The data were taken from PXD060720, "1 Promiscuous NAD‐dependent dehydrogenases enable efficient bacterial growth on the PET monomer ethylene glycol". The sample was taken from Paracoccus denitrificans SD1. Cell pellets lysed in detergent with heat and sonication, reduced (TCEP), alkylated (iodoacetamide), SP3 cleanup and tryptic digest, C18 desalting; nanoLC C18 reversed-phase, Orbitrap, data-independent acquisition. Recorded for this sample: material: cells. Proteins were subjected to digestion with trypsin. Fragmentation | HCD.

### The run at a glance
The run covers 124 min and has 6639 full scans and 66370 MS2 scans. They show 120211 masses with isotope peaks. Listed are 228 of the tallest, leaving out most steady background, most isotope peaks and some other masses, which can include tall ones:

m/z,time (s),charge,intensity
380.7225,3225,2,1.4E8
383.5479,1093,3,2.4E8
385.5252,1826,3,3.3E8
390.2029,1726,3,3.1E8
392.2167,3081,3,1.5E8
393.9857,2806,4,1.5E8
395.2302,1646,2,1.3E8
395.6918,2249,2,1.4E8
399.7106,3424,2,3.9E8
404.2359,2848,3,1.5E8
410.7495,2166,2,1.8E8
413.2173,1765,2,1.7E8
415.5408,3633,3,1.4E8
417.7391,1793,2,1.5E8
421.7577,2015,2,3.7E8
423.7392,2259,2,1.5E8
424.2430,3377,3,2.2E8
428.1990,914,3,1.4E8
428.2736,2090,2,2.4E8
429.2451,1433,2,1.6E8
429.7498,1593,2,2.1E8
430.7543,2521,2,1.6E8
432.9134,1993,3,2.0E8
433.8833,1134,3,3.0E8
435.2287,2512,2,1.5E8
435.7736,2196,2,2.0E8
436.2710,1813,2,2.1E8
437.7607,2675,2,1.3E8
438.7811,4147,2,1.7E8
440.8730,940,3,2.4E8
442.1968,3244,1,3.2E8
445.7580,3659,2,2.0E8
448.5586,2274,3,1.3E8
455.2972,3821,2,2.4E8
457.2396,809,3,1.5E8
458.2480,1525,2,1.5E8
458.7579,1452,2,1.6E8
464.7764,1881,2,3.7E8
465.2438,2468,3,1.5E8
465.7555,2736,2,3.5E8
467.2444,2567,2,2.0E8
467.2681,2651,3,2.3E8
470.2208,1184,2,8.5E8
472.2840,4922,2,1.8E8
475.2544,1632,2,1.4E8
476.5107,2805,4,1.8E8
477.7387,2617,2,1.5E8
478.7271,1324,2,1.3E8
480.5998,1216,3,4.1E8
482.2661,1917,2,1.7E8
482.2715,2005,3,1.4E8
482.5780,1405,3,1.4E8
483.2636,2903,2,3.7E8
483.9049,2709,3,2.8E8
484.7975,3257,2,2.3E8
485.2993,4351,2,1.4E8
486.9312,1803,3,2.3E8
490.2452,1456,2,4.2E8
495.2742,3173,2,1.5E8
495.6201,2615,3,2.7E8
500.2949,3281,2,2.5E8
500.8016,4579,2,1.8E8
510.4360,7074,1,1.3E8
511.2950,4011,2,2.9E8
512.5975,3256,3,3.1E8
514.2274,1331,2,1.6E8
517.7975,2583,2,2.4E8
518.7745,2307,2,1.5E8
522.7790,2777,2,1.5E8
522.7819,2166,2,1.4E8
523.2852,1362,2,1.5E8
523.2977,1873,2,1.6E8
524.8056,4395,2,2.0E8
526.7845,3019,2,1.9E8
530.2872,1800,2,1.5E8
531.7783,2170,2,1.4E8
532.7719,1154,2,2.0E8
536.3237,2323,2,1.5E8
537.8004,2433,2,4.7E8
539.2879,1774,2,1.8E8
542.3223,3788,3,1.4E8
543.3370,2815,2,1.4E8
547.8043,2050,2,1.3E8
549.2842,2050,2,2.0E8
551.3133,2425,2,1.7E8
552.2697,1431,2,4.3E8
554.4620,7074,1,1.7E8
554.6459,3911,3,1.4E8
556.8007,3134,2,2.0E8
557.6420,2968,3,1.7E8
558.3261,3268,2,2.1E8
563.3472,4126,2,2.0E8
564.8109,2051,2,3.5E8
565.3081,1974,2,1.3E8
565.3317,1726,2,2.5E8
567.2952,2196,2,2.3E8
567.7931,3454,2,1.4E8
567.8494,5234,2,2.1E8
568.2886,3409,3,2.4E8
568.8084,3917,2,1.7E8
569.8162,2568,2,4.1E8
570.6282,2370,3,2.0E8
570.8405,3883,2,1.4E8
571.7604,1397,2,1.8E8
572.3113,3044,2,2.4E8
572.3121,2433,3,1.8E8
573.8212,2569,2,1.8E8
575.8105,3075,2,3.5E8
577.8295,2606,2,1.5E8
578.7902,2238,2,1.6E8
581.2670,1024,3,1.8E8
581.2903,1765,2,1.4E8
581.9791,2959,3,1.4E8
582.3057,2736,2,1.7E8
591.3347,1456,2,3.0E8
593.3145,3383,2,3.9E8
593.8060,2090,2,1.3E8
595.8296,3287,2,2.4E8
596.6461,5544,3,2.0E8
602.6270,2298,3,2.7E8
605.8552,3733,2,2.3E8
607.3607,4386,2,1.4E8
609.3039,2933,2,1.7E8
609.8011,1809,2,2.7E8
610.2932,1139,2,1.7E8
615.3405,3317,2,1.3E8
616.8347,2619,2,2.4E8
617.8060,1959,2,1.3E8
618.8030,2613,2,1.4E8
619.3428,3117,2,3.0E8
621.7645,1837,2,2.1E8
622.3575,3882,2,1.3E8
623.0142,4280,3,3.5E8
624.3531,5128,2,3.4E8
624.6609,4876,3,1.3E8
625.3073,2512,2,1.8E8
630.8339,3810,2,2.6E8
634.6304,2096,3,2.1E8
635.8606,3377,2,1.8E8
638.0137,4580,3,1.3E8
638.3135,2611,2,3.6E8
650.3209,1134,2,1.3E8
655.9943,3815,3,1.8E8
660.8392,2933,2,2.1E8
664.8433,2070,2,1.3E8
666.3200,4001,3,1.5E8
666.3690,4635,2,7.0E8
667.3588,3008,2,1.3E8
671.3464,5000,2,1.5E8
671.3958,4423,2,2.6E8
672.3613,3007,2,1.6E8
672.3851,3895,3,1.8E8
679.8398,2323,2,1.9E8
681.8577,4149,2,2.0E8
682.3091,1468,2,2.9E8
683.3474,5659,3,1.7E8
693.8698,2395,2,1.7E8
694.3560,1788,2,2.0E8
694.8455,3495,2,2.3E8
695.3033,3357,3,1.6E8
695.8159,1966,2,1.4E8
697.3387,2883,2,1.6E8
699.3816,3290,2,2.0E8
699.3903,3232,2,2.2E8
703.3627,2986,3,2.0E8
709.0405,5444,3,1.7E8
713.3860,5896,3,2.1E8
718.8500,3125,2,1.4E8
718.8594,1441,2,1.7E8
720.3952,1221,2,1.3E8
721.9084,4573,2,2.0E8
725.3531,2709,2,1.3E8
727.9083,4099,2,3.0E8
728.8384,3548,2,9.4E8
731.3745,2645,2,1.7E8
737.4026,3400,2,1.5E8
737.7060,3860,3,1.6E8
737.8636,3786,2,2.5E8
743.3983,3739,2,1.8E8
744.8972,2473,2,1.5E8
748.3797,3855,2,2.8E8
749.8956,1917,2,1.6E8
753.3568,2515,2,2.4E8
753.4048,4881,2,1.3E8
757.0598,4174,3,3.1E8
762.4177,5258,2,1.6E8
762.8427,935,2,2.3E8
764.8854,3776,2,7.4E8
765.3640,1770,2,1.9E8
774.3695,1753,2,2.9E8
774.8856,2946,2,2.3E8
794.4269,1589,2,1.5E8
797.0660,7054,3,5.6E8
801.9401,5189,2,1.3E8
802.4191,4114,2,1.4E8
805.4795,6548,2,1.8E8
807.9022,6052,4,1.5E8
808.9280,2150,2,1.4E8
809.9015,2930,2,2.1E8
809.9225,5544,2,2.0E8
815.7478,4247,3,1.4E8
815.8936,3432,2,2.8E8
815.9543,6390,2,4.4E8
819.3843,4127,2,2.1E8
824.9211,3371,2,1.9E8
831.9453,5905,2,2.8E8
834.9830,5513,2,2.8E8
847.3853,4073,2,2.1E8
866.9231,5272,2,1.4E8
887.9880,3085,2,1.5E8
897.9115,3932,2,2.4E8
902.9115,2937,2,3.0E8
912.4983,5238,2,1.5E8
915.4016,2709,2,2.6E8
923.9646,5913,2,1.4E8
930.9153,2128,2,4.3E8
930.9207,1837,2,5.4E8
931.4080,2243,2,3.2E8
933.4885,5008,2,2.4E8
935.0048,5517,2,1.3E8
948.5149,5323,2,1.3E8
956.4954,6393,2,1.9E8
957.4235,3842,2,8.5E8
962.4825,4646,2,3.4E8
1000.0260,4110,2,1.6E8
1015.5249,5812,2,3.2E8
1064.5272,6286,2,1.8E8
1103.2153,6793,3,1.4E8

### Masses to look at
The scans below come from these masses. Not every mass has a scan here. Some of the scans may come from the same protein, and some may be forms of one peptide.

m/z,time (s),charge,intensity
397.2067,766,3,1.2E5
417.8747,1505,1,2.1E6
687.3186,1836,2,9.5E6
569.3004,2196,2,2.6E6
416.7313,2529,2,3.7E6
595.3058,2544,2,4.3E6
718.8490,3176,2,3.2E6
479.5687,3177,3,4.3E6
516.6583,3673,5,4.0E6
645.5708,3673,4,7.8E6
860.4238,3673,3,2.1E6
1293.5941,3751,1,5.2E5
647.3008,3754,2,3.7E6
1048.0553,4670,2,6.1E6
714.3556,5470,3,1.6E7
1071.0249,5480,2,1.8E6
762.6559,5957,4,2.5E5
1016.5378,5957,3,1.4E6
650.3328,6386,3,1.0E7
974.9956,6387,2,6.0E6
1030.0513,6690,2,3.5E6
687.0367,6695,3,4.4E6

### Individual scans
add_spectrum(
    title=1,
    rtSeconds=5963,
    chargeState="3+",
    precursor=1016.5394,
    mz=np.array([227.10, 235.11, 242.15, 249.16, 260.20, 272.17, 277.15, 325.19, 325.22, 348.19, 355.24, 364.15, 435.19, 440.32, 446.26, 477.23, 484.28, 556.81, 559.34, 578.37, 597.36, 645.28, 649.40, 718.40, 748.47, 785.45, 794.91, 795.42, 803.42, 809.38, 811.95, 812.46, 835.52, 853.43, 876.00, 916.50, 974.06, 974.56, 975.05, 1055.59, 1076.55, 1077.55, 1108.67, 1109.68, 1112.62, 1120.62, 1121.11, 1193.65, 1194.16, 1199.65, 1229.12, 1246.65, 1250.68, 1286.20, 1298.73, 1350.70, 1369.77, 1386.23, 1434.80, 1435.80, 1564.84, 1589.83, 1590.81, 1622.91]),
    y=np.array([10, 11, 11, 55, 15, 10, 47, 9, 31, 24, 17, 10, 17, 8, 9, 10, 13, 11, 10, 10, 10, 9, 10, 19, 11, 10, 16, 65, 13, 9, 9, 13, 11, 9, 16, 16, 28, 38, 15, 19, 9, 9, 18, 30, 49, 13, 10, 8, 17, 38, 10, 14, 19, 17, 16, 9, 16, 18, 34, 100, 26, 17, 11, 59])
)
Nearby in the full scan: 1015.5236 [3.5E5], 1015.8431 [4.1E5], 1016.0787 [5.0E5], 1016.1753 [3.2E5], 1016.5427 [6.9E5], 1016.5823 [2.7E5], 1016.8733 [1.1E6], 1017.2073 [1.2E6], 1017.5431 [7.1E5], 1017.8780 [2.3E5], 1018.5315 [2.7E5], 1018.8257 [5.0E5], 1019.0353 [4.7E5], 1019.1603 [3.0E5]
Peptide: IYAEANFEYPVKPGVAVSPVIEDIADLK
Confidence: very strong, 99%
Source protein: Extracellular solute-binding protein, family 1 (Pden_4447, A1BAG7)
Ions assigned: 260.20 -> y2, 446.26 -> y4, 559.34 -> y5, 803.42 -> y7, 916.50 -> y8, 1112.62 -> y10, 556.81 -> y10++, 1199.65 -> y11, 1369.77 -> y13, 1622.91 -> y16, 811.95 -> y16++, 876.00 -> y17++, 974.06 -> y19++, 1055.59 -> y20++, 1193.65 -> y22++, 1250.68 -> y23++, 1350.70 -> y25++, 1386.23 -> y26++, 277.15 -> b2, 348.19 -> b3, 477.23 -> b4, 809.38 -> b7, 249.16 -> a2, 235.11 -> internal-YA, 325.19 -> internal-PGVA, 325.22 -> internal-PVK, 364.15 -> internal-YAE, 435.19 -> internal-YAEA, 578.37 -> internal-PVKPGV, 812.46 -> y16++ M+1, 974.56 -> y19++ M+1, 1194.16 -> y22++ M+1

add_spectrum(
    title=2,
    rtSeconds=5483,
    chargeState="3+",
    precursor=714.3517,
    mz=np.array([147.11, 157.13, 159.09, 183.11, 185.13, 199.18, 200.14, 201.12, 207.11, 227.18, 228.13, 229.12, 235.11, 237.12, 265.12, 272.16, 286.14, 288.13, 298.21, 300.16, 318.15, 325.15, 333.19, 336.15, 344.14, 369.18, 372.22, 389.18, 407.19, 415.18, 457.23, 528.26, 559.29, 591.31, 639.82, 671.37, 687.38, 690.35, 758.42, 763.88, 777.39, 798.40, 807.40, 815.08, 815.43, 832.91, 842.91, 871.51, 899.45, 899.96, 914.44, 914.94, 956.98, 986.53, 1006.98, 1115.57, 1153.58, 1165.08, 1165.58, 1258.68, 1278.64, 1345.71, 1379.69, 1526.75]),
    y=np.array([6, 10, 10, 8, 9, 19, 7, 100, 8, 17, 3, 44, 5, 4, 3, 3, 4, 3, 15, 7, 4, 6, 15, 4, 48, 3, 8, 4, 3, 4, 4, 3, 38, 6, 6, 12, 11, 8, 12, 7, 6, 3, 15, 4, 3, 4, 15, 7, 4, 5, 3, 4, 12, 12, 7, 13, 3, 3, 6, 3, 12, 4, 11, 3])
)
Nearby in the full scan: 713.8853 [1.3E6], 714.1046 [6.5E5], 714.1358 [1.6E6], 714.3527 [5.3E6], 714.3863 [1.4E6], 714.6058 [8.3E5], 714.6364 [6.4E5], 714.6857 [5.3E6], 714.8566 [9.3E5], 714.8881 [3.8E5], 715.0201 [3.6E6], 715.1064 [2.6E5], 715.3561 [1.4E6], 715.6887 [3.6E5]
Peptide: DLDLASFTYEDLAKPEWK
Confidence: very strong, 99%
Source protein: Extracellular solute-binding protein, family 1 (Pden_4447, A1BAG7)
Ions assigned: 147.11 -> y1, 333.19 -> y2, 559.29 -> y4, 687.38 -> y5, 758.42 -> y6, 871.51 -> y7, 986.53 -> y8, 1115.57 -> y9, 1278.64 -> y10, 639.82 -> y10++, 1379.69 -> y11, 690.35 -> y11++, 1526.75 -> y12, 763.88 -> y12++, 807.40 -> y13++, 842.91 -> y14++, 899.45 -> y15++, 956.98 -> y16++, 229.12 -> b2, 344.14 -> b3, 457.23 -> b4, 528.26 -> b5, 798.40 -> y13-H2O++, 201.12 -> a2, 157.13 -> internal-LA-CO, 185.13 -> internal-LA, 200.14 -> internal-AK, 207.11 -> internal-SF-CO, 235.11 -> internal-SF, 237.12 -> internal-TY-CO, 265.12 -> internal-TY, 272.16 -> internal-LAS, 300.16 -> internal-DLA, 318.15 -> internal-SFT-H2O, 336.15 -> internal-SFT, 407.19 -> internal-ASFT, 159.09 -> imm(W), 899.96 -> y15++ M+1
Probable co-eluting peptide: ILAILGDMITTDHISPAGSFKPTTPAGK, charge 4, m/z 713.89; its peaks: 227.18 -> b2, 298.21 -> b3, 372.22 -> y4, 671.37 -> y7, 1258.68 -> y13, 1345.71 -> y14

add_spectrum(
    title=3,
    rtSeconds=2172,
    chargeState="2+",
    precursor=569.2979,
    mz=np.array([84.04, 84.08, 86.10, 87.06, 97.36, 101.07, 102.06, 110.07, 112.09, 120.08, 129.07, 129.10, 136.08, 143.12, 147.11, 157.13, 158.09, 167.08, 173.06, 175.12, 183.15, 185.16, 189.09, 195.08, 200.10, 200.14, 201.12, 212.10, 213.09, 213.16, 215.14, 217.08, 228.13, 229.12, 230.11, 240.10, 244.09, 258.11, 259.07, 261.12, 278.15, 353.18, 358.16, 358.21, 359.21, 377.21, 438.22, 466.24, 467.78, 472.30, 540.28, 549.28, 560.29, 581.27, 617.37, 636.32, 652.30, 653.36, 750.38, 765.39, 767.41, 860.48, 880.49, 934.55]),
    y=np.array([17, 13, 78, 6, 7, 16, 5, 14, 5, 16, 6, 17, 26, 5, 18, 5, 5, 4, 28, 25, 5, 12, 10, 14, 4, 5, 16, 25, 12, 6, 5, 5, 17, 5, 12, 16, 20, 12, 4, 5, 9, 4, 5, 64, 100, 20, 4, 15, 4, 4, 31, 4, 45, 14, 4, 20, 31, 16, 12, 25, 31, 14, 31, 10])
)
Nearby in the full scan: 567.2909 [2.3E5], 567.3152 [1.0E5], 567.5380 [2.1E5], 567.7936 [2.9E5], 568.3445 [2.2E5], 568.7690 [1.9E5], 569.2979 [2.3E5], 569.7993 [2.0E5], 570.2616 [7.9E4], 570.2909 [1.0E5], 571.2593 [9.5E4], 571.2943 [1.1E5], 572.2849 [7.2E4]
Peptide: QELNLYTTR
Confidence: very strong, 99%
Source protein: Extracellular solute-binding protein, family 1 (Pden_4447, A1BAG7)
Ions assigned: 175.12 -> y1, 377.21 -> y3, 540.28 -> y4, 653.36 -> y5, 767.41 -> y6, 880.49 -> y7, 258.11 -> b2, 158.09 -> y1-NH3, 750.38 -> y6-NH3, 240.10 -> b2-H2O, 353.18 -> b3-H2O, 101.07 -> a1, 230.11 -> a2, 560.29 -> p-H2O++, 84.04 -> imm(E-H2O), 86.10 -> imm(L/I), 87.06 -> imm(N), 102.06 -> imm(E), 112.09 -> imm(R-NH3), 136.08 -> imm(Y)

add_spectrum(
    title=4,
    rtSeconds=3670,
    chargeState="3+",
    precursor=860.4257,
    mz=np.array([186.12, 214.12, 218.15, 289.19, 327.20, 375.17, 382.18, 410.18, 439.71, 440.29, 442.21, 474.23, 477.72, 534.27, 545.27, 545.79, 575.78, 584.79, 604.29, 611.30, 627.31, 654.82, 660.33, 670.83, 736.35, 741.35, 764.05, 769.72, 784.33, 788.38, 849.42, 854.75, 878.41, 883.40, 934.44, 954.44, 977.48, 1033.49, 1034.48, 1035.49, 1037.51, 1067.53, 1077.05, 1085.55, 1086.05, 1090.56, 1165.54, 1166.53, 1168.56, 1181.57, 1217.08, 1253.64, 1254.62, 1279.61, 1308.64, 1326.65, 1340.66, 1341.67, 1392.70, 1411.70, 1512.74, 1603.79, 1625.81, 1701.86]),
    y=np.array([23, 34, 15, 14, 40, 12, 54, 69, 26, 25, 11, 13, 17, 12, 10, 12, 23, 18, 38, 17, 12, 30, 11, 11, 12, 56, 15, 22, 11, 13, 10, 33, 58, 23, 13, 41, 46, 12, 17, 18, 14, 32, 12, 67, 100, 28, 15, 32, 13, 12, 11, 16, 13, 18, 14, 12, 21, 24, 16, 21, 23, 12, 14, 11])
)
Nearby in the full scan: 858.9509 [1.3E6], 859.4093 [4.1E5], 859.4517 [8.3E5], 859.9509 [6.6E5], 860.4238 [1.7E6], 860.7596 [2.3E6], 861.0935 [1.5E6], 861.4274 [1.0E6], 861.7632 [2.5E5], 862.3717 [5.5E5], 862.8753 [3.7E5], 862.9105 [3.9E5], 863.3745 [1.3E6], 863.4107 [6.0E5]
Peptide: SGQHPYNVALTASYIVHHGEEAAK
Confidence: very strong, 99%
Source protein: Extracellular solute-binding protein, family 1 (Pden_4447, A1BAG7)
Ions assigned: 218.15 -> y2, 289.19 -> y3, 604.29 -> y6, 741.35 -> y7, 878.41 -> y8, 439.71 -> y8++, 977.48 -> y9, 1090.56 -> y10, 545.79 -> y10++, 1253.64 -> y11, 627.31 -> y11++, 1340.66 -> y12, 670.83 -> y12++, 1411.70 -> y13, 1512.74 -> y14, 1625.81 -> y15, 1085.55 -> y20++, 769.72 -> y21+++, 410.18 -> b4, 784.33 -> b7, 883.40 -> b8, 442.21 -> b8++, 954.44 -> b9, 477.72 -> b9++, 1067.53 -> b10, 534.27 -> b10++, 1168.56 -> b11, 584.79 -> b11++, 1326.65 -> b13, 1701.86 -> b16, 1181.57 -> b22++, 1217.08 -> b23++, 1077.05 -> y20-NH3++, 575.78 -> b11-H2O++, 611.30 -> b12-H2O++, 1308.64 -> b13-H2O, 654.82 -> b13-H2O++, 736.35 -> b14-H2O++, 382.18 -> a4, 854.75 -> p-NH3+++, 375.17 -> internal-PYN, 474.23 -> internal-PYNV, 545.27 -> internal-PYNVA, 1086.05 -> y20++ M+1, 1341.67 -> y12 M+1
Probable co-eluting peptide: NVILIMTSNAGAADQAK, charge 2, m/z 858.95; its peaks: 214.12 -> b2, 327.20 -> b3, 440.29 -> b4, 660.33 -> y7, 1033.49 -> y11

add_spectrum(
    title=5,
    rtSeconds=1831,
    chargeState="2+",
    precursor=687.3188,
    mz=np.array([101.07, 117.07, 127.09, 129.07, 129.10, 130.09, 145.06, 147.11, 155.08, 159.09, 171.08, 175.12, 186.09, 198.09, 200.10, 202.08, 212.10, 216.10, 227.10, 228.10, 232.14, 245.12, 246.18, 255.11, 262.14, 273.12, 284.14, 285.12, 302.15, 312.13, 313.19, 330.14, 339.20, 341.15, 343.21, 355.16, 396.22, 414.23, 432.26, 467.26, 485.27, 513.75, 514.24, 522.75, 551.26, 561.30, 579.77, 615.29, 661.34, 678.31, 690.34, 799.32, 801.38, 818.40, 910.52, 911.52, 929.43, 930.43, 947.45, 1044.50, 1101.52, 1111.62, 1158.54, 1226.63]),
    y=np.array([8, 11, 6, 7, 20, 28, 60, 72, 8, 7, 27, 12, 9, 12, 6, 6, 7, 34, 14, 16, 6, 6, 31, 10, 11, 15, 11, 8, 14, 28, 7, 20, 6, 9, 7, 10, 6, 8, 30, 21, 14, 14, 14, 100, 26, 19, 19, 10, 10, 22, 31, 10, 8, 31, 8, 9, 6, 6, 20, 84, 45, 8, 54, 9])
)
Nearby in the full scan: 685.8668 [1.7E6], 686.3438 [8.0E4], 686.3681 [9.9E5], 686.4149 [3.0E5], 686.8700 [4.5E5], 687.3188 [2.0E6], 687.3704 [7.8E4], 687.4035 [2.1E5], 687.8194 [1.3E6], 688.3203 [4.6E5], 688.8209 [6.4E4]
Peptide: SGAGGPEQEEWVK
Confidence: very strong, 99%
Source protein: Extracellular solute-binding protein, family 1 (Pden_4447, A1BAG7)
Ions assigned: 147.11 -> y1, 246.18 -> y2, 432.26 -> y3, 561.30 -> y4, 690.34 -> y5, 818.40 -> y6, 947.45 -> y7, 1044.50 -> y8, 522.75 -> y8++, 1101.52 -> y9, 551.26 -> y9++, 1158.54 -> y10, 579.77 -> y10++, 615.29 -> y11++, 145.06 -> b2, 216.10 -> b3, 273.12 -> b4, 330.14 -> b5, 129.10 -> y1-H2O, 130.09 -> y1-NH3, 801.38 -> y6-NH3, 929.43 -> y7-H2O, 513.75 -> y8-H2O++, 514.24 -> y8-NH3++, 198.09 -> b3-H2O, 255.11 -> b4-H2O, 312.13 -> b5-H2O, 117.07 -> a2, 245.12 -> a4, 302.15 -> a5, 678.31 -> p-H2O++, 127.09 -> internal-GP-CO, 129.07 -> internal-GA, 155.08 -> internal-GP, 186.09 -> internal-GAG, 212.10 -> internal-GGP, 227.10 -> internal-PE, 341.15 -> internal-GGPE, 355.16 -> internal-PEQ, 799.32 -> internal-PEQEEW, 101.07 -> imm(Q), 159.09 -> imm(W), 930.43 -> y7-H2O M+1

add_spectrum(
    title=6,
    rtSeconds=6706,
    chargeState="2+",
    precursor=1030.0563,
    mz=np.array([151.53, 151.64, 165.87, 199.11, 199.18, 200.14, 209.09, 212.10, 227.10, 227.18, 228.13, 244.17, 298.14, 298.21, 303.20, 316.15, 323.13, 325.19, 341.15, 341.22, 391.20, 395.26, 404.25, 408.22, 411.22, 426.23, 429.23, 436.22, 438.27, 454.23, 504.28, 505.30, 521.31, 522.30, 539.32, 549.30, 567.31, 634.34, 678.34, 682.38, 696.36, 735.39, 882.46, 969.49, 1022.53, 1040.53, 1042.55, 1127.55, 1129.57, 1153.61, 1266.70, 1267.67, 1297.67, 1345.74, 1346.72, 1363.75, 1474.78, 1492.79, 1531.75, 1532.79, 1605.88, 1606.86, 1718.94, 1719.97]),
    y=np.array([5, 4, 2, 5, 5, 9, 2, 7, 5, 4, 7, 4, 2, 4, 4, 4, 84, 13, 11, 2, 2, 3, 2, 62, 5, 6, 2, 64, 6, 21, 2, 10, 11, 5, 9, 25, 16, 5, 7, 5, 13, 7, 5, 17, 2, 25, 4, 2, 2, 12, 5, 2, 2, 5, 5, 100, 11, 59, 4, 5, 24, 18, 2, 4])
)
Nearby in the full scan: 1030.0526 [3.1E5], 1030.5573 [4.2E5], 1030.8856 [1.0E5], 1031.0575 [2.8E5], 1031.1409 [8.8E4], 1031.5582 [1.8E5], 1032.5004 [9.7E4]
Peptide: EPNLIEPLLASFTETTGVK
Confidence: strong, 90%
Source protein: Extracellular solute-binding protein, family 1 (Pden_4447, A1BAG7)
Ions assigned: 303.20 -> y3, 404.25 -> y4, 505.30 -> y5, 634.34 -> y6, 735.39 -> y7, 882.46 -> y8, 969.49 -> y9, 1040.53 -> y10, 1153.61 -> y11, 1266.70 -> y12, 1363.75 -> y13, 682.38 -> y13++, 1492.79 -> y14, 1605.88 -> y15, 227.10 -> b2, 341.15 -> b3, 454.23 -> b4, 567.31 -> b5, 696.36 -> b6, 1022.53 -> y10-H2O, 1345.74 -> y13-H2O, 1346.72 -> y13-NH3, 1474.78 -> y14-H2O, 209.09 -> b2-H2O, 323.13 -> b3-H2O, 436.22 -> b4-H2O, 549.30 -> b5-H2O, 678.34 -> b6-H2O, 199.11 -> a2, 426.23 -> a4, 539.32 -> a5, 199.18 -> internal-LI-CO, 200.14 -> internal-NL-CO, 212.10 -> internal-PN, 227.18 -> internal-LI, 228.13 -> internal-NL, 298.21 -> internal-LLA, 325.19 -> internal-PNL, 341.22 -> internal-NLI, 438.27 -> internal-PNLI

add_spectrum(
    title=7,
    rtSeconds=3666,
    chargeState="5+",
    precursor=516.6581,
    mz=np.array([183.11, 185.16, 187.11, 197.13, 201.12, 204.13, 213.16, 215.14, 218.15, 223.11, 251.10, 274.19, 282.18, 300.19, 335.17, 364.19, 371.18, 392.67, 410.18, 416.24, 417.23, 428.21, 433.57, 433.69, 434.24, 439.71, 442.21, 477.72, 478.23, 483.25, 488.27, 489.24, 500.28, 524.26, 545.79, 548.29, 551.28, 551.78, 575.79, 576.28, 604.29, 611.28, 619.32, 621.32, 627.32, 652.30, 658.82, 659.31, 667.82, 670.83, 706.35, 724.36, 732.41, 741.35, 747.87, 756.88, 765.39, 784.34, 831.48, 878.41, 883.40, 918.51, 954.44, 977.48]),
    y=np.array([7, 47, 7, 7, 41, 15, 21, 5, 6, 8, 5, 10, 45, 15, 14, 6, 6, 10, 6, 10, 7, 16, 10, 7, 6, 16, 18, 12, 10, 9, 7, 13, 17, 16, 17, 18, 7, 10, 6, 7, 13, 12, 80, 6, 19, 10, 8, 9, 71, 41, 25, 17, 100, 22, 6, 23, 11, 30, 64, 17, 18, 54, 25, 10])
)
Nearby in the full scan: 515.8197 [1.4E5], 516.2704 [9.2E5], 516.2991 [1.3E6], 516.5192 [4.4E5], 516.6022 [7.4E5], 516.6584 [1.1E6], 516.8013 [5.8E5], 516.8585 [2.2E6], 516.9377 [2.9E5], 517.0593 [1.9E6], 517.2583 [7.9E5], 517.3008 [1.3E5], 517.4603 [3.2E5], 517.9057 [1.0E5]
Same neutral mass as scan 4, at another charge and at about the same time. The peaks in common include scan 4's y6, y7, y8, y8++, y9, y10++, y11++ and y12++.
Peptide: SGQHPYNVALTASYIVHHGEEAAK
Confidence: very strong, 99%
Source protein: Extracellular solute-binding protein, family 1 (Pden_4447, A1BAG7)
Ions assigned: 218.15 -> y2, 604.29 -> y6, 741.35 -> y7, 371.18 -> y7++, 878.41 -> y8, 439.71 -> y8++, 977.48 -> y9, 489.24 -> y9++, 545.79 -> y10++, 627.32 -> y11++, 670.83 -> y12++, 706.35 -> y13++, 756.88 -> y14++, 410.18 -> b4, 784.34 -> b7, 392.67 -> b7++, 883.40 -> b8, 442.21 -> b8++, 954.44 -> b9, 477.72 -> b9++, 201.12 -> y2-NH3, 747.87 -> y14-H2O++, 433.69 -> b8-NH3++, 575.79 -> b11-H2O++, 364.19 -> internal-SYI, 576.28 -> b11-H2O++ M+1

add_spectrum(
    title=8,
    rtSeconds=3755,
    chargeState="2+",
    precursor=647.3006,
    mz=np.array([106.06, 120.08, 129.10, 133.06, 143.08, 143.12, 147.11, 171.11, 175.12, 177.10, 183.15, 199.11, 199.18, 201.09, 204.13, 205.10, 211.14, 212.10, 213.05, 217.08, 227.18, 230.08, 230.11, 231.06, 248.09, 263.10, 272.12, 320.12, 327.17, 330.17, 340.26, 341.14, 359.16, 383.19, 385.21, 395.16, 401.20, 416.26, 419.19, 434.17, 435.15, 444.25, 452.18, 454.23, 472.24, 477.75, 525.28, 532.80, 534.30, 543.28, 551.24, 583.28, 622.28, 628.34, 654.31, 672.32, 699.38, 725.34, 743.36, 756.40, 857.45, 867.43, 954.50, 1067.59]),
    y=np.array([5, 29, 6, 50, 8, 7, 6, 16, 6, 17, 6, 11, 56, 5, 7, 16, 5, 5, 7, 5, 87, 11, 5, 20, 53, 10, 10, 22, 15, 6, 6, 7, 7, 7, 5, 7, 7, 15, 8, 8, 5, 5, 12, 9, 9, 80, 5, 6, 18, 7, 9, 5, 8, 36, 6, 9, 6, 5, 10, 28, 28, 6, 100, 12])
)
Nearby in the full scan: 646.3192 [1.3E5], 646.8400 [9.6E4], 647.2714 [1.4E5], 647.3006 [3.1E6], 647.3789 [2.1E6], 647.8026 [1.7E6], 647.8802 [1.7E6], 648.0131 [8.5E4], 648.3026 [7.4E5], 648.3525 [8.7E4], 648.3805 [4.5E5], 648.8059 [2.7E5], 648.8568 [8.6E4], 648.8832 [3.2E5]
Peptide: AASELAEAVGFDN
Confidence: very strong, 99%
Source protein: Extracellular solute-binding protein, family 1 (Pden_4447, A1BAG7)
Ions assigned: 133.06 -> y1, 248.09 -> y2, 395.16 -> y3, 452.18 -> y4, 551.24 -> y5, 622.28 -> y6, 143.08 -> b2, 230.11 -> b3, 359.16 -> b4, 472.24 -> b5, 543.28 -> b6, 672.32 -> b7, 743.36 -> b8, 230.08 -> y2-H2O, 231.06 -> y2-NH3, 434.17 -> y4-H2O, 435.15 -> y4-NH3, 212.10 -> b3-H2O, 341.14 -> b4-H2O, 454.23 -> b5-H2O, 654.31 -> b7-H2O, 725.34 -> b8-H2O, 444.25 -> a5, 272.12 -> internal-AEA, 320.12 -> internal-GFD, 330.17 -> internal-SEL, 401.20 -> internal-ASEL, 419.19 -> internal-VGFD, 120.08 -> imm(F)
Probable co-eluting peptide: LILPTGAPDGALR, charge 2, m/z 647.38; its peaks: 175.12 -> y1, 227.18 -> b2, 340.26 -> b3, 416.26 -> y4, 628.34 -> y6, 699.38 -> y7, 756.40 -> y8, 857.45 -> y9, 954.50 -> y10, 1067.59 -> y11

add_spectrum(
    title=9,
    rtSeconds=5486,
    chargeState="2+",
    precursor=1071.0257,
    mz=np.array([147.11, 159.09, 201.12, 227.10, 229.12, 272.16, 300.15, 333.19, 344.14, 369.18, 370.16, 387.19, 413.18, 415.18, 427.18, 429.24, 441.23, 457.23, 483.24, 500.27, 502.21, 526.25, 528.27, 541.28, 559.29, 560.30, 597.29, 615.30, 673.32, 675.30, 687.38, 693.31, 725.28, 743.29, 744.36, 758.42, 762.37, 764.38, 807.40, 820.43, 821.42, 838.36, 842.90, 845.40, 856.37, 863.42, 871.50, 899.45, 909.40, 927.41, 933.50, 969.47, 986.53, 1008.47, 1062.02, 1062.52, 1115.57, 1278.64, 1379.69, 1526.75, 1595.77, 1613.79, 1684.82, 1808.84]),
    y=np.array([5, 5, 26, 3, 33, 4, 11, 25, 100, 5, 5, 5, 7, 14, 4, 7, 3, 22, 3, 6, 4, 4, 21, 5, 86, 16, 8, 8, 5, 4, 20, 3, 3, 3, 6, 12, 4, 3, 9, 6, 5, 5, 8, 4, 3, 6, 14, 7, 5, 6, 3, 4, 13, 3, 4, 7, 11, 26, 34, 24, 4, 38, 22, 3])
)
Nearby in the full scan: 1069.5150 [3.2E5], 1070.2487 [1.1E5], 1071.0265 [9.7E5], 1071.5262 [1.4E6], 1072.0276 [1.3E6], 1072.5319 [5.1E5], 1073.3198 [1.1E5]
The same neutral mass as scan 2, in a different charge state and at about the same time. Shared peaks include scan 2's y7, y8, y9, y10, y11, y12, y13++ and y15++.
Peptide: DLDLASFTYEDLAKPEWK
Confidence: very strong, 99%
Source protein: Extracellular solute-binding protein, family 1 (Pden_4447, A1BAG7)
Ions assigned: 147.11 -> y1, 333.19 -> y2, 559.29 -> y4, 687.38 -> y5, 758.42 -> y6, 871.50 -> y7, 986.53 -> y8, 1115.57 -> y9, 1278.64 -> y10, 1379.69 -> y11, 1526.75 -> y12, 1613.79 -> y13, 807.40 -> y13++, 1684.82 -> y14, 899.45 -> y15++, 229.12 -> b2, 344.14 -> b3, 457.23 -> b4, 528.27 -> b5, 615.30 -> b6, 762.37 -> b7, 863.42 -> b8, 1808.84 -> b16, 541.28 -> y4-H2O, 1595.77 -> y13-H2O, 597.29 -> b6-H2O, 845.40 -> b8-H2O, 1008.47 -> b9-H2O, 201.12 -> a2, 500.27 -> a5, 1062.02 -> p-H2O++, 1062.52 -> p-NH3++, 227.10 -> internal-PE, 272.16 -> internal-LAS, 300.15 -> internal-DLA, 387.19 -> internal-DLAS, 159.09 -> imm(W)

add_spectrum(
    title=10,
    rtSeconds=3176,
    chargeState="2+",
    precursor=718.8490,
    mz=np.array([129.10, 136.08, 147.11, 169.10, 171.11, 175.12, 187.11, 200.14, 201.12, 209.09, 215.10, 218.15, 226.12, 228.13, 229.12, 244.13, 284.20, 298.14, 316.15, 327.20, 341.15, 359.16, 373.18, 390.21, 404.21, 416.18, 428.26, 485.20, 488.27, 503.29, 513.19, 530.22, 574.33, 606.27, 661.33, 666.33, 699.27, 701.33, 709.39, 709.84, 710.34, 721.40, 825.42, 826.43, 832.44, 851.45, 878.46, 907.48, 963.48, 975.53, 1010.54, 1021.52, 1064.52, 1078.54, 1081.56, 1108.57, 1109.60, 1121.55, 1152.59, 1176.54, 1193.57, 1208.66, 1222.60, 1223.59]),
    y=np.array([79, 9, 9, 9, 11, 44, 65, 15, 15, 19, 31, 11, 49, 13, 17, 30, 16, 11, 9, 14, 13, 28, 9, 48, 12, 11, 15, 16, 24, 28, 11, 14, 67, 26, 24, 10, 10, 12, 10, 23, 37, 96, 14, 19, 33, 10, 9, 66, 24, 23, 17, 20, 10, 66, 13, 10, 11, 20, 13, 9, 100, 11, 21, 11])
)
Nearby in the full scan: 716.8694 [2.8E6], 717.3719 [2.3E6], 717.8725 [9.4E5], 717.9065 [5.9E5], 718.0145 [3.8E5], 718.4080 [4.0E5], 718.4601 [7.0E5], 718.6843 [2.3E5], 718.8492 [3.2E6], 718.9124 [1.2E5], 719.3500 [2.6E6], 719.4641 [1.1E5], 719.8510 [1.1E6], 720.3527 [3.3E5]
Peptide: DKDGNWFALSQR
Confidence: very strong, 99%
Source protein: Extracellular solute-binding protein, family 1 (Pden_4447, A1BAG7)
Ions assigned: 175.12 -> y1, 390.21 -> y3, 503.29 -> y4, 574.33 -> y5, 721.40 -> y6, 907.48 -> y7, 1021.52 -> y8, 1078.54 -> y9, 1193.57 -> y10, 661.33 -> y11++, 244.13 -> b2, 359.16 -> b3, 416.18 -> b4, 530.22 -> b5, 373.18 -> y3-NH3, 1176.54 -> y10-NH3, 226.12 -> b2-H2O, 341.15 -> b3-H2O, 513.19 -> b5-NH3, 699.27 -> b6-NH3, 709.84 -> p-H2O++, 710.34 -> p-NH3++, 201.12 -> internal-LS
Probable co-eluting peptide: DVTGTMILSDADAK, charge 2, m/z 718.85; its peaks: 147.11 -> y1, 215.10 -> b2, 218.15 -> y2, 316.15 -> b3, 404.21 -> y4, 606.27 -> y6, 832.44 -> y8, 963.48 -> y9, 1121.55 -> y11, 1222.60 -> y12

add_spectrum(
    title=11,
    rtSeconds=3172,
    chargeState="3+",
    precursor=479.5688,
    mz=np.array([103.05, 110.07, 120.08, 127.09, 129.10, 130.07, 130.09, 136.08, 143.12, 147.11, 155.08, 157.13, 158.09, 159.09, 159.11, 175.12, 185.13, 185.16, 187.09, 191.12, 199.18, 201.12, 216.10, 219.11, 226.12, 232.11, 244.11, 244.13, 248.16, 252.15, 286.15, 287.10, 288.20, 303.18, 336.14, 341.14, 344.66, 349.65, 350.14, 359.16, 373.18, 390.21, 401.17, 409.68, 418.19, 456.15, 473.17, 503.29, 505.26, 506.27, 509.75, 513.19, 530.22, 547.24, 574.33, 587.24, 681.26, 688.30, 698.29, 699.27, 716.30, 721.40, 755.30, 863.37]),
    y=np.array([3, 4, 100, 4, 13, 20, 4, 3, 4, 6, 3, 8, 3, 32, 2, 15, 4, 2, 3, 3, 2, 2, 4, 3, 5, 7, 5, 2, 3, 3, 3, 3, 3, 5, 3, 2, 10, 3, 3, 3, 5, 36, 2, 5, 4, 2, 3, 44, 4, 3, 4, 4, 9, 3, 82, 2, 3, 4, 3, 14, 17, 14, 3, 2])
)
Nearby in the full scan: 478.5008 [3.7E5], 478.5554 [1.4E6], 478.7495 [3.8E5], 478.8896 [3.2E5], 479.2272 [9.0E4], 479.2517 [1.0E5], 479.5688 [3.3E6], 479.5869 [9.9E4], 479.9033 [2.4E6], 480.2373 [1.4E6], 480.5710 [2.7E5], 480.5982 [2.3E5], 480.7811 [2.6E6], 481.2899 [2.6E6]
The same neutral mass as scan 10, at another charge and at about the same time. Recurring here: scan 10's b2, b3, b5, y1, y3, y4, y5 and y6.
Peptide: DKDGNWFALSQR
Confidence: very strong, 98%
Source protein: Extracellular solute-binding protein, family 1 (Pden_4447, A1BAG7)
Ions assigned: 175.12 -> y1, 303.18 -> y2, 390.21 -> y3, 503.29 -> y4, 252.15 -> y4++, 574.33 -> y5, 721.40 -> y6, 244.13 -> b2, 359.16 -> b3, 530.22 -> b5, 716.30 -> b6, 863.37 -> b7, 158.09 -> y1-NH3, 286.15 -> y2-NH3, 373.18 -> y3-NH3, 226.12 -> b2-H2O, 341.14 -> b3-H2O, 513.19 -> b5-NH3, 698.29 -> b6-H2O, 699.27 -> b6-NH3, 349.65 -> b6-H2O++, 350.14 -> b6-NH3++, 157.13 -> internal-AL-CO, 185.13 -> internal-AL, 191.12 -> internal-FA-CO, 201.12 -> internal-LS, 216.10 -> internal-SQ, 219.11 -> internal-FA, 287.10 -> internal-DGN, 473.17 -> internal-DGNW, 120.08 -> imm(F), 159.09 -> imm(W)

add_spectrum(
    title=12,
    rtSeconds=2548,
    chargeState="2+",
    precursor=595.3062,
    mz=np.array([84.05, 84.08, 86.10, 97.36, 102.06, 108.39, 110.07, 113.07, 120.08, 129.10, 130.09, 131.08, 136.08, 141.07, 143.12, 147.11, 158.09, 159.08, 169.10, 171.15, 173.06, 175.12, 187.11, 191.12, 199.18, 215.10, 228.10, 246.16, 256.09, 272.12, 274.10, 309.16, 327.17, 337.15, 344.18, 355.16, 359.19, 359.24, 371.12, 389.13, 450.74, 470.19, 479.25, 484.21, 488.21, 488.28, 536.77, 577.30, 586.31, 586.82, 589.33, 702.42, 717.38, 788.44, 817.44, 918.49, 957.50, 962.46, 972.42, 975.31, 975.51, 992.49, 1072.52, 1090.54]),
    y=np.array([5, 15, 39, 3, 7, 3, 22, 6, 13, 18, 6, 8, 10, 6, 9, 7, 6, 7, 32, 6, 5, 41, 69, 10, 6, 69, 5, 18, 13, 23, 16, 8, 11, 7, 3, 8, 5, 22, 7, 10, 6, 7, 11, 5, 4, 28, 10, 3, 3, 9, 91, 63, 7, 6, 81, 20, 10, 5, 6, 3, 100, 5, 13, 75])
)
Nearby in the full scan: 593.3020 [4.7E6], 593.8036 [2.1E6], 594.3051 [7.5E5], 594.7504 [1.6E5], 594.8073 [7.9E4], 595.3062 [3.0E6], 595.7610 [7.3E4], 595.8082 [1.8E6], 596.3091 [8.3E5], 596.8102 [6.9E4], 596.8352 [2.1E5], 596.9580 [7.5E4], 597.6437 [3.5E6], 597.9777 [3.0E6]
Peptide: VDGTDLTEIAR
Confidence: very strong, 99%
Source protein: Extracellular solute-binding protein, family 1 (Pden_4447, A1BAG7)
Ions assigned: 175.12 -> y1, 246.16 -> y2, 359.24 -> y3, 488.28 -> y4, 589.33 -> y5, 702.42 -> y6, 817.44 -> y7, 918.49 -> y8, 975.51 -> y9, 1090.54 -> y10, 215.10 -> b2, 272.12 -> b3, 158.09 -> y1-NH3, 450.74 -> y8-H2O++, 957.50 -> y9-H2O, 479.25 -> y9-H2O++, 1072.52 -> y10-H2O, 536.77 -> y10-H2O++, 355.16 -> b4-H2O, 470.19 -> b5-H2O, 187.11 -> a2, 131.08 -> internal-GT-CO, 141.07 -> internal-GT-H2O, 159.08 -> internal-GT, 173.06 -> internal-DG, 256.09 -> internal-DGT-H2O, 274.10 -> internal-DGT, 344.18 -> internal-LTE, 389.13 -> internal-DGTD, 84.05 -> imm(E-H2O), 86.10 -> imm(L/I), 102.06 -> imm(E)

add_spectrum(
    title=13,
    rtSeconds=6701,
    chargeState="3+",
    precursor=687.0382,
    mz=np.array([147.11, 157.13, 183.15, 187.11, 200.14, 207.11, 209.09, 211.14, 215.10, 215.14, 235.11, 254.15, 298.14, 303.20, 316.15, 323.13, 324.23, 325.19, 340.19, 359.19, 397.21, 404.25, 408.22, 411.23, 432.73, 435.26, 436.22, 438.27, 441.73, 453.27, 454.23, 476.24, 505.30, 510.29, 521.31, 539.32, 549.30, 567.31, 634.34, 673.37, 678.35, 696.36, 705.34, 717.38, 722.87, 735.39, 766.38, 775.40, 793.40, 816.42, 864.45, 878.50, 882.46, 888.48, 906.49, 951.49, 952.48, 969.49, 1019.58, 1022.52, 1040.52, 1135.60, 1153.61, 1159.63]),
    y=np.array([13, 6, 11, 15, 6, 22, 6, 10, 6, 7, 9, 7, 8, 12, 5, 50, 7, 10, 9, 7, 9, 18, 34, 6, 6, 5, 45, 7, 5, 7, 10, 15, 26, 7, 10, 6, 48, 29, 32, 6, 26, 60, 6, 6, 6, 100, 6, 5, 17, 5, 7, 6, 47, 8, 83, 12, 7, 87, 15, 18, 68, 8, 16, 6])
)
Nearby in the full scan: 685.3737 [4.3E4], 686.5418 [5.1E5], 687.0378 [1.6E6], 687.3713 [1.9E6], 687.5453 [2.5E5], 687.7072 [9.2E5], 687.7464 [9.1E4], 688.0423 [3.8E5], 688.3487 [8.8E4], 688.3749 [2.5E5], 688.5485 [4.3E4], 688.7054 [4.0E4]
The same neutral mass as scan 6, at another charge and at about the same time. Shared peaks include that scan's y4, y5, y6, y7, y8, y9, y10 and y11.
Peptide: EPNLIEPLLASFTETTGVK
Confidence: very strong, 99%
Source protein: Extracellular solute-binding protein, family 1 (Pden_4447, A1BAG7)
Ions assigned: 147.11 -> y1, 303.20 -> y3, 404.25 -> y4, 505.30 -> y5, 634.34 -> y6, 735.39 -> y7, 882.46 -> y8, 441.73 -> y8++, 969.49 -> y9, 1040.52 -> y10, 1153.61 -> y11, 454.23 -> b4, 567.31 -> b5, 696.36 -> b6, 793.40 -> b7, 906.49 -> b8, 1019.58 -> b9, 717.38 -> y7-H2O, 359.19 -> y7-H2O++, 864.45 -> y8-H2O, 432.73 -> y8-H2O++, 476.24 -> y9-H2O++, 1022.52 -> y10-H2O, 1135.60 -> y11-H2O, 673.37 -> y13-H2O++, 209.09 -> b2-H2O, 323.13 -> b3-H2O, 436.22 -> b4-H2O, 549.30 -> b5-H2O, 678.35 -> b6-H2O, 775.40 -> b7-H2O, 888.48 -> b8-H2O, 1159.63 -> b11-H2O, 539.32 -> a5, 878.50 -> a8, 183.15 -> internal-PL-CO, 207.11 -> internal-SF-CO, 211.14 -> internal-PL, 235.11 -> internal-SF, 324.23 -> internal-PLL, 325.19 -> internal-PNL, 340.19 -> internal-IEP, 438.27 -> internal-PNLI, 453.27 -> internal-LIEP

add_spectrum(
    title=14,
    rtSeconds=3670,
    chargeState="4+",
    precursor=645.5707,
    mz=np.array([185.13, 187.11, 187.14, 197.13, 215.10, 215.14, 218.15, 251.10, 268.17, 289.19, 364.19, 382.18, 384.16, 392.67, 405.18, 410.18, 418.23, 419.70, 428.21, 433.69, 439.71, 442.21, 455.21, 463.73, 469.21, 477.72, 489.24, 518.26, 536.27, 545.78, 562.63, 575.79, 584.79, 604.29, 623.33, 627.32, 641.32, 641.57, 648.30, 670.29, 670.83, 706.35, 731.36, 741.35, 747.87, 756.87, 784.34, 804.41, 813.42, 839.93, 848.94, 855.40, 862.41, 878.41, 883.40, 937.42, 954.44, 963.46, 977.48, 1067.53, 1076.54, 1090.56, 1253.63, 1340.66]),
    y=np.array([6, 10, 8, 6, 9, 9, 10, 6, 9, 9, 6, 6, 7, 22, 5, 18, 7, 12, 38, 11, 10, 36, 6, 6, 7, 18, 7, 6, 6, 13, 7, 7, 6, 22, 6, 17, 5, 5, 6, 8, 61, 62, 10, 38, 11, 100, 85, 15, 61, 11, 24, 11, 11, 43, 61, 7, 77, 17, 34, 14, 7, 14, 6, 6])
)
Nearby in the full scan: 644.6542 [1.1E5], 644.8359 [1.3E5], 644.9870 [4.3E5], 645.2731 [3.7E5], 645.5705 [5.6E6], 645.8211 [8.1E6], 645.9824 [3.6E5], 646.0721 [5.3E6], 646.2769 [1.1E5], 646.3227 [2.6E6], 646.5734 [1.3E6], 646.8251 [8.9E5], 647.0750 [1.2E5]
The same neutral mass as scan 7, in a different charge state and at about the same time. Shared peaks include that scan's y8++, y9, y9++, y10++, y11++, y12++, y13++ and y14++.
Peptide: SGQHPYNVALTASYIVHHGEEAAK
Confidence: very strong, 99%
Source protein: Extracellular solute-binding protein, family 1 (Pden_4447, A1BAG7)
Ions assigned: 218.15 -> y2, 289.19 -> y3, 418.23 -> y4, 604.29 -> y6, 741.35 -> y7, 878.41 -> y8, 439.71 -> y8++, 977.48 -> y9, 489.24 -> y9++, 1090.56 -> y10, 545.78 -> y10++, 1253.63 -> y11, 627.32 -> y11++, 1340.66 -> y12, 670.83 -> y12++, 706.35 -> y13++, 756.87 -> y14++, 813.42 -> y15++, 848.94 -> y16++, 410.18 -> b4, 670.29 -> b6, 784.34 -> b7, 392.67 -> b7++, 883.40 -> b8, 442.21 -> b8++, 954.44 -> b9, 477.72 -> b9++, 1067.53 -> b10, 584.79 -> b11++, 747.87 -> y14-H2O++, 804.41 -> y15-H2O++, 839.93 -> y16-H2O++, 1076.54 -> y20-H2O++, 384.16 -> b7-NH3++, 433.69 -> b8-NH3++, 937.42 -> b9-NH3, 469.21 -> b9-NH3++, 575.79 -> b11-H2O++, 382.18 -> a4, 641.32 -> p-NH3++++, 185.13 -> internal-AL, 187.14 -> internal-LT-CO, 197.13 -> internal-LT-H2O, 215.14 -> internal-LT, 251.10 -> internal-SY, 364.19 -> internal-SYI, 641.57 -> p-NH3++++ M+1

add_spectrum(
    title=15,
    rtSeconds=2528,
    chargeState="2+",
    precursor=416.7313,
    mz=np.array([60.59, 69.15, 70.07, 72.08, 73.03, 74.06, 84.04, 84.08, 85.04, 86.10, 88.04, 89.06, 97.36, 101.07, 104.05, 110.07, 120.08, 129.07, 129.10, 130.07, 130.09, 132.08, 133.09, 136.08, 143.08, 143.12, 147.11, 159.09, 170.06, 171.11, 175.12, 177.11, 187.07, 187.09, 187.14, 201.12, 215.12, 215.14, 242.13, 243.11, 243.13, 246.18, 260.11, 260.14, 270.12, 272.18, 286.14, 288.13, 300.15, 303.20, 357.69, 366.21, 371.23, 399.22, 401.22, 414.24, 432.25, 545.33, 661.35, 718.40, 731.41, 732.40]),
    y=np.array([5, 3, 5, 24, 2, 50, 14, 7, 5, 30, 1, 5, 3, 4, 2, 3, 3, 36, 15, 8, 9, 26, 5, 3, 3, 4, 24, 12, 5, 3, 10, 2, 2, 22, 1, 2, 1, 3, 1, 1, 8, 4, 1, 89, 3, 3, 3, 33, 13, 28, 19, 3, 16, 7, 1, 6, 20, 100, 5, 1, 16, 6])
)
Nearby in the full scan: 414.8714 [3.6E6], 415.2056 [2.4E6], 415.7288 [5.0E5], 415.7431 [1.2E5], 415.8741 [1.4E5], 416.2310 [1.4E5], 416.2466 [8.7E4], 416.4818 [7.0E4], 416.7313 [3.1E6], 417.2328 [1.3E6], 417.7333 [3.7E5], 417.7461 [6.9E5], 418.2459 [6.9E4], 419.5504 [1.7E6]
Peptide: TWLEGVK
Confidence: very strong, 99%
Source protein: Extracellular solute-binding protein, family 1 (Pden_4447, A1BAG7)
Ions assigned: 147.11 -> y1, 246.18 -> y2, 303.20 -> y3, 432.25 -> y4, 545.33 -> y5, 731.41 -> y6, 366.21 -> y6++, 288.13 -> b2, 401.22 -> b3, 129.10 -> y1-H2O, 130.09 -> y1-NH3, 414.24 -> y4-H2O, 357.69 -> y6-NH3++, 270.12 -> b2-H2O, 74.06 -> a1, 260.14 -> a2, 187.07 -> internal-EG, 215.14 -> internal-LE-CO, 243.13 -> internal-LE, 286.14 -> internal-EGV, 300.15 -> internal-LEG, 399.22 -> internal-LEGV, 72.08 -> imm(V), 84.04 -> imm(E-H2O), 84.08 -> imm(K-NH3), 86.10 -> imm(L/I), 159.09 -> imm(W)

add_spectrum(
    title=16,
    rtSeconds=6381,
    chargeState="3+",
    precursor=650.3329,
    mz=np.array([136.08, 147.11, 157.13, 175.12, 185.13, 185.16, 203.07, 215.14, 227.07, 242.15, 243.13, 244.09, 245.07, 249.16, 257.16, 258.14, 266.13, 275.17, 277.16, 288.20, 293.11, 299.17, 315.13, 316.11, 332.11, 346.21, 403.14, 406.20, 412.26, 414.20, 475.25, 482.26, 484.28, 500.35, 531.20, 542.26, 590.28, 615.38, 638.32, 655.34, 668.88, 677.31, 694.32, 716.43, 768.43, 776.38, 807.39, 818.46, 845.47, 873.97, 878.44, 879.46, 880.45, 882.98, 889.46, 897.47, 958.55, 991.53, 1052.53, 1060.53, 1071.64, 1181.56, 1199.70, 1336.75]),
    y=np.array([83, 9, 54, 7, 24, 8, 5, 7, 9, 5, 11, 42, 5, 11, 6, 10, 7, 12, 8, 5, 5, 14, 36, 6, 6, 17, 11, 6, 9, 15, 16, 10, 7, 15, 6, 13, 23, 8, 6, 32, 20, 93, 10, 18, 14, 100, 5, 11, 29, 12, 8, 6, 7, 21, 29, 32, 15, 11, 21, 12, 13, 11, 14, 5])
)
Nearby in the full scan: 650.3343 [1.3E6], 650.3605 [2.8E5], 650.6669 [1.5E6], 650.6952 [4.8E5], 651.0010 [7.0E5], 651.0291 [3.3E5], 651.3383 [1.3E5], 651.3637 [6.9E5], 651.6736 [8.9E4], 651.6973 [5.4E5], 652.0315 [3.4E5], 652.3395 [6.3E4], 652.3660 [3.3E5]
Peptide: DQAVQLLEYLVSDEAQK
Confidence: very strong, 99%
Source protein: Extracellular solute-binding protein, family 1 (Pden_4447, A1BAG7)
Ions assigned: 147.11 -> y1, 275.17 -> y2, 346.21 -> y3, 475.25 -> y4, 590.28 -> y5, 677.31 -> y6, 776.38 -> y7, 889.46 -> y8, 1052.53 -> y9, 1181.56 -> y10, 244.09 -> b2, 315.13 -> b3, 414.20 -> b4, 542.26 -> b5, 655.34 -> b6, 768.43 -> b7, 897.47 -> b8, 1060.53 -> b9, 257.16 -> y2-H2O, 258.14 -> y2-NH3, 227.07 -> b2-NH3, 638.32 -> b6-NH3, 879.46 -> b8-H2O, 203.07 -> internal-SD, 215.14 -> internal-LE-CO, 242.15 -> internal-QL, 243.13 -> internal-LE, 245.07 -> internal-DE, 249.16 -> internal-YL-CO, 277.16 -> internal-YL, 293.11 -> internal-EY, 299.17 -> internal-QAV, 332.11 -> internal-SDE, 403.14 -> internal-SDEA, 406.20 -> internal-LEY, 412.26 -> internal-AVQL, 484.28 -> internal-QLLE, 136.08 -> imm(Y)

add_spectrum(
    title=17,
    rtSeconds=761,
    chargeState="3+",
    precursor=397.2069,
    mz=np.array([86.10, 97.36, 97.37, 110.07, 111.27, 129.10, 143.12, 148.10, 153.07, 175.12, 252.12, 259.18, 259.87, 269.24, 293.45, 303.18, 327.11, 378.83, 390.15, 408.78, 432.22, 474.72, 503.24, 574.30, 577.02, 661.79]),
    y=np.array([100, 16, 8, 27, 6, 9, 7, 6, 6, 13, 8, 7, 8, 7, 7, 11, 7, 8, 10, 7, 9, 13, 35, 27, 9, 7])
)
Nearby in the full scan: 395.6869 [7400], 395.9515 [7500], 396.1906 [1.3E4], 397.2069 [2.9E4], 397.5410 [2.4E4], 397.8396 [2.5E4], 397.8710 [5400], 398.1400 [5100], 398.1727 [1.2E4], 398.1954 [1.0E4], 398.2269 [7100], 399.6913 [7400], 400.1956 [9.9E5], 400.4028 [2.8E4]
Peptide: IHDHIAAEAGR
Confidence: very strong, 99%
Source protein: Nitrilase/cyanide hydratase and apolipoprotein N-acyltransferase (Pden_3804, A1B8M6)
Ions assigned: 175.12 -> y1, 303.18 -> y3, 432.22 -> y4, 574.30 -> y6, 252.12 -> b4++, 390.15 -> internal-HDH, 86.10 -> imm(L/I), 110.07 -> imm(H)

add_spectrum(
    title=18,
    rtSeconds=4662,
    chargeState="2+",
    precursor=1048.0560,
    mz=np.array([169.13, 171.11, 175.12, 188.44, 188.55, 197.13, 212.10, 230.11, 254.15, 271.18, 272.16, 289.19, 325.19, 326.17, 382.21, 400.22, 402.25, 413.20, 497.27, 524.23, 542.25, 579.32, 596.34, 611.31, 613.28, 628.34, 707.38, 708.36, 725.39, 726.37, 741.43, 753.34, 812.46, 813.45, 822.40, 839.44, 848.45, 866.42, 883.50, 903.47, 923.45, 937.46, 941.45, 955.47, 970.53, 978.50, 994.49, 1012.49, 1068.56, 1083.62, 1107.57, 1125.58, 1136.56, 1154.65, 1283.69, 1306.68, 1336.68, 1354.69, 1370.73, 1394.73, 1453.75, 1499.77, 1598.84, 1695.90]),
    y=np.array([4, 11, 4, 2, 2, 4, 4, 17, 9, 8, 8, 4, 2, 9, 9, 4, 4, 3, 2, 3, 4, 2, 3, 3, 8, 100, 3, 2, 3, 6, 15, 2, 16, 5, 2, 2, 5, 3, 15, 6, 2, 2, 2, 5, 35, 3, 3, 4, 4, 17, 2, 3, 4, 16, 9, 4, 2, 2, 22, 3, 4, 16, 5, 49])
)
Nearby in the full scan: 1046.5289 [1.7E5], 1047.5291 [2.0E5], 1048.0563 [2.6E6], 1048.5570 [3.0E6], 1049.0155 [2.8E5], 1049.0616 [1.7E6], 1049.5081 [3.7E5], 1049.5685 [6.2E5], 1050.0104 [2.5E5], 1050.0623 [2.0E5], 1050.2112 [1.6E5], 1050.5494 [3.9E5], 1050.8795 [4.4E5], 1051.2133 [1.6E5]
Peptide: GLTQPVESEALSAAIPENLR
Confidence: very strong, 99%
Source protein: Extracellular solute-binding protein, family 1 (Pden_4447, A1BAG7)
Ions assigned: 175.12 -> y1, 402.25 -> y3, 628.34 -> y5, 741.43 -> y6, 812.46 -> y7, 883.50 -> y8, 970.53 -> y9, 1083.62 -> y10, 1154.65 -> y11, 1283.69 -> y12, 1370.73 -> y13, 1499.77 -> y14, 1598.84 -> y15, 1695.90 -> y16, 848.45 -> y16++, 171.11 -> b2, 272.16 -> b3, 400.22 -> b4, 497.27 -> b5, 596.34 -> b6, 941.45 -> b9, 1012.49 -> b10, 1125.58 -> b11, 1354.69 -> b14, 271.18 -> y2-NH3, 611.31 -> y5-NH3, 839.44 -> y16-H2O++, 903.47 -> y17-H2O++, 254.15 -> b3-H2O, 382.21 -> b4-H2O, 579.32 -> b6-NH3, 707.38 -> b7-H2O, 708.36 -> b7-NH3, 923.45 -> b9-H2O, 1107.57 -> b11-H2O, 1336.68 -> b14-H2O, 169.13 -> internal-PV-CO, 197.13 -> internal-PV, 212.10 -> internal-TQ-H2O, 230.11 -> internal-TQ, 325.19 -> internal-QPV, 326.17 -> internal-PVE, 413.20 -> internal-PVES, 542.25 -> internal-PVESE, 613.28 -> internal-PVESEA

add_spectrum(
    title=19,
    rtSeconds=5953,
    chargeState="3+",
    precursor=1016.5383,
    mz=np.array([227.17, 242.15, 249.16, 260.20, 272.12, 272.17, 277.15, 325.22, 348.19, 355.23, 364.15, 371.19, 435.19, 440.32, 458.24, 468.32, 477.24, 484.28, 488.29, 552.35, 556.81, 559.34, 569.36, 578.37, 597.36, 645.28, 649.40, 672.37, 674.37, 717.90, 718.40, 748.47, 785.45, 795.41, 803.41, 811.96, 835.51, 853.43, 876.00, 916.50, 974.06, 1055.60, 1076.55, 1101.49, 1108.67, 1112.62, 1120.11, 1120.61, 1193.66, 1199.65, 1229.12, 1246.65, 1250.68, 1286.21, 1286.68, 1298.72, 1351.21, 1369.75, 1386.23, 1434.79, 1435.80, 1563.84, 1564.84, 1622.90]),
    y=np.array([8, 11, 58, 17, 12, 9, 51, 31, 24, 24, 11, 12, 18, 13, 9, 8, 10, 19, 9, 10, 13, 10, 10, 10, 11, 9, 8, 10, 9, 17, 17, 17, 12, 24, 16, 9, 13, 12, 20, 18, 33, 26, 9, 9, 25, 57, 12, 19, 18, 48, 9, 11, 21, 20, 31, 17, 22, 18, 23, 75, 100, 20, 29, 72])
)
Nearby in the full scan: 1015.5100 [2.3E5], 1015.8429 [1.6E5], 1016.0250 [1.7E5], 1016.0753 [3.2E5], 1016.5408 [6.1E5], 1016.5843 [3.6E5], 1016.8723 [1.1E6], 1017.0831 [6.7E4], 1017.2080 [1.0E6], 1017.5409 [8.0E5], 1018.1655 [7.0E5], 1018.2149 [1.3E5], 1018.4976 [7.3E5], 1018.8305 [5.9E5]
Same precursor as scan 1 and at about the same time. Recurring here: that scan's y16, y16++, y17++, y19++, y20++, y22++, y23++ and y26++.
Peptide: IYAEANFEYPVKPGVAVSPVIEDIADLK
Confidence: very strong, 99%
Source protein: Extracellular solute-binding protein, family 1 (Pden_4447, A1BAG7)
Ions assigned: 260.20 -> y2, 559.34 -> y5, 674.37 -> y6, 803.41 -> y7, 916.50 -> y8, 1112.62 -> y10, 556.81 -> y10++, 1199.65 -> y11, 1298.72 -> y12, 1369.75 -> y13, 1622.90 -> y16, 811.96 -> y16++, 876.00 -> y17++, 974.06 -> y19++, 1055.60 -> y20++, 1120.11 -> y21++, 1193.66 -> y22++, 1250.68 -> y23++, 1286.21 -> y24++, 1386.23 -> y26++, 277.15 -> b2, 348.19 -> b3, 477.24 -> b4, 1101.49 -> b9, 645.28 -> b6-NH3, 249.16 -> a2, 272.12 -> internal-AEA, 325.22 -> internal-PVK, 364.15 -> internal-YAE, 435.19 -> internal-YAEA, 488.29 -> internal-YPVK, 578.37 -> internal-PVKPGV, 1120.61 -> y21++ M+1

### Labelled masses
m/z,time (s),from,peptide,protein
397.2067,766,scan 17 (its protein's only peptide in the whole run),IHDHIAAEAGR,Nitrilase/cyanide hydratase and apolipoprotein N-acyltransferase (A1B8M6) (rests on one peptide)
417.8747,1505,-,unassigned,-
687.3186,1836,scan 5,SGAGGPEQEEWVK,"Extracellular solute-binding protein, family 1 (A1BAG7)"
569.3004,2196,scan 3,QELNLYTTR,"Extracellular solute-binding protein, family 1 (A1BAG7)"
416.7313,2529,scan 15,TWLEGVK,"Extracellular solute-binding protein, family 1 (A1BAG7)"
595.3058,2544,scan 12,VDGTDLTEIAR,"Extracellular solute-binding protein, family 1 (A1BAG7)"
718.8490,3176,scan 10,DKDGNWFALSQR,"Extracellular solute-binding protein, family 1 (A1BAG7)"
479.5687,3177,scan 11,DKDGNWFALSQR,"Extracellular solute-binding protein, family 1 (A1BAG7)"
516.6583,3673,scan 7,SGQHPYNVALTASYIVHHGEEAAK,"Extracellular solute-binding protein, family 1 (A1BAG7)"
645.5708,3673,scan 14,SGQHPYNVALTASYIVHHGEEAAK,"Extracellular solute-binding protein, family 1 (A1BAG7)"
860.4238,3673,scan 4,SGQHPYNVALTASYIVHHGEEAAK,"Extracellular solute-binding protein, family 1 (A1BAG7)"
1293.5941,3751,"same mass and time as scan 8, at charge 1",AASELAEAVGFDN,"Extracellular solute-binding protein, family 1 (A1BAG7)"
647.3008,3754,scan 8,AASELAEAVGFDN,"Extracellular solute-binding protein, family 1 (A1BAG7)"
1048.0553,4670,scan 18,GLTQPVESEALSAAIPENLR,"Extracellular solute-binding protein, family 1 (A1BAG7)"
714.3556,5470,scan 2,DLDLASFTYEDLAKPEWK,"Extracellular solute-binding protein, family 1 (A1BAG7)"
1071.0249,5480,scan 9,DLDLASFTYEDLAKPEWK,"Extracellular solute-binding protein, family 1 (A1BAG7)"
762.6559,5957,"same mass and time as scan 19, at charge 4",IYAEANFEYPVKPGVAVSPVIEDIADLK,"Extracellular solute-binding protein, family 1 (A1BAG7)"
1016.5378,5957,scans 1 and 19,IYAEANFEYPVKPGVAVSPVIEDIADLK,"Extracellular solute-binding protein, family 1 (A1BAG7)"
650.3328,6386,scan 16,DQAVQLLEYLVSDEAQK,"Extracellular solute-binding protein, family 1 (A1BAG7)"
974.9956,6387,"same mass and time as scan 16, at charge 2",DQAVQLLEYLVSDEAQK,"Extracellular solute-binding protein, family 1 (A1BAG7)"
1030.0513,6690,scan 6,EPNLIEPLLASFTETTGVK,"Extracellular solute-binding protein, family 1 (A1BAG7)"
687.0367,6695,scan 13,EPNLIEPLLASFTETTGVK,"Extracellular solute-binding protein, family 1 (A1BAG7)"

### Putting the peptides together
- Scans 1, 2, 3, 4, 5, 6, 7, 8, 9, 10, 11, 12, 13, 14, 15, 16, 18 and 19: 12 peptides of Extracellular solute-binding protein, family 1 (Pden_4447, A1BAG7). These scans cover residues 23-50, 91-122, 131-148, 155-185, 223-235, 266-321 and 325-337 of its 337 residues.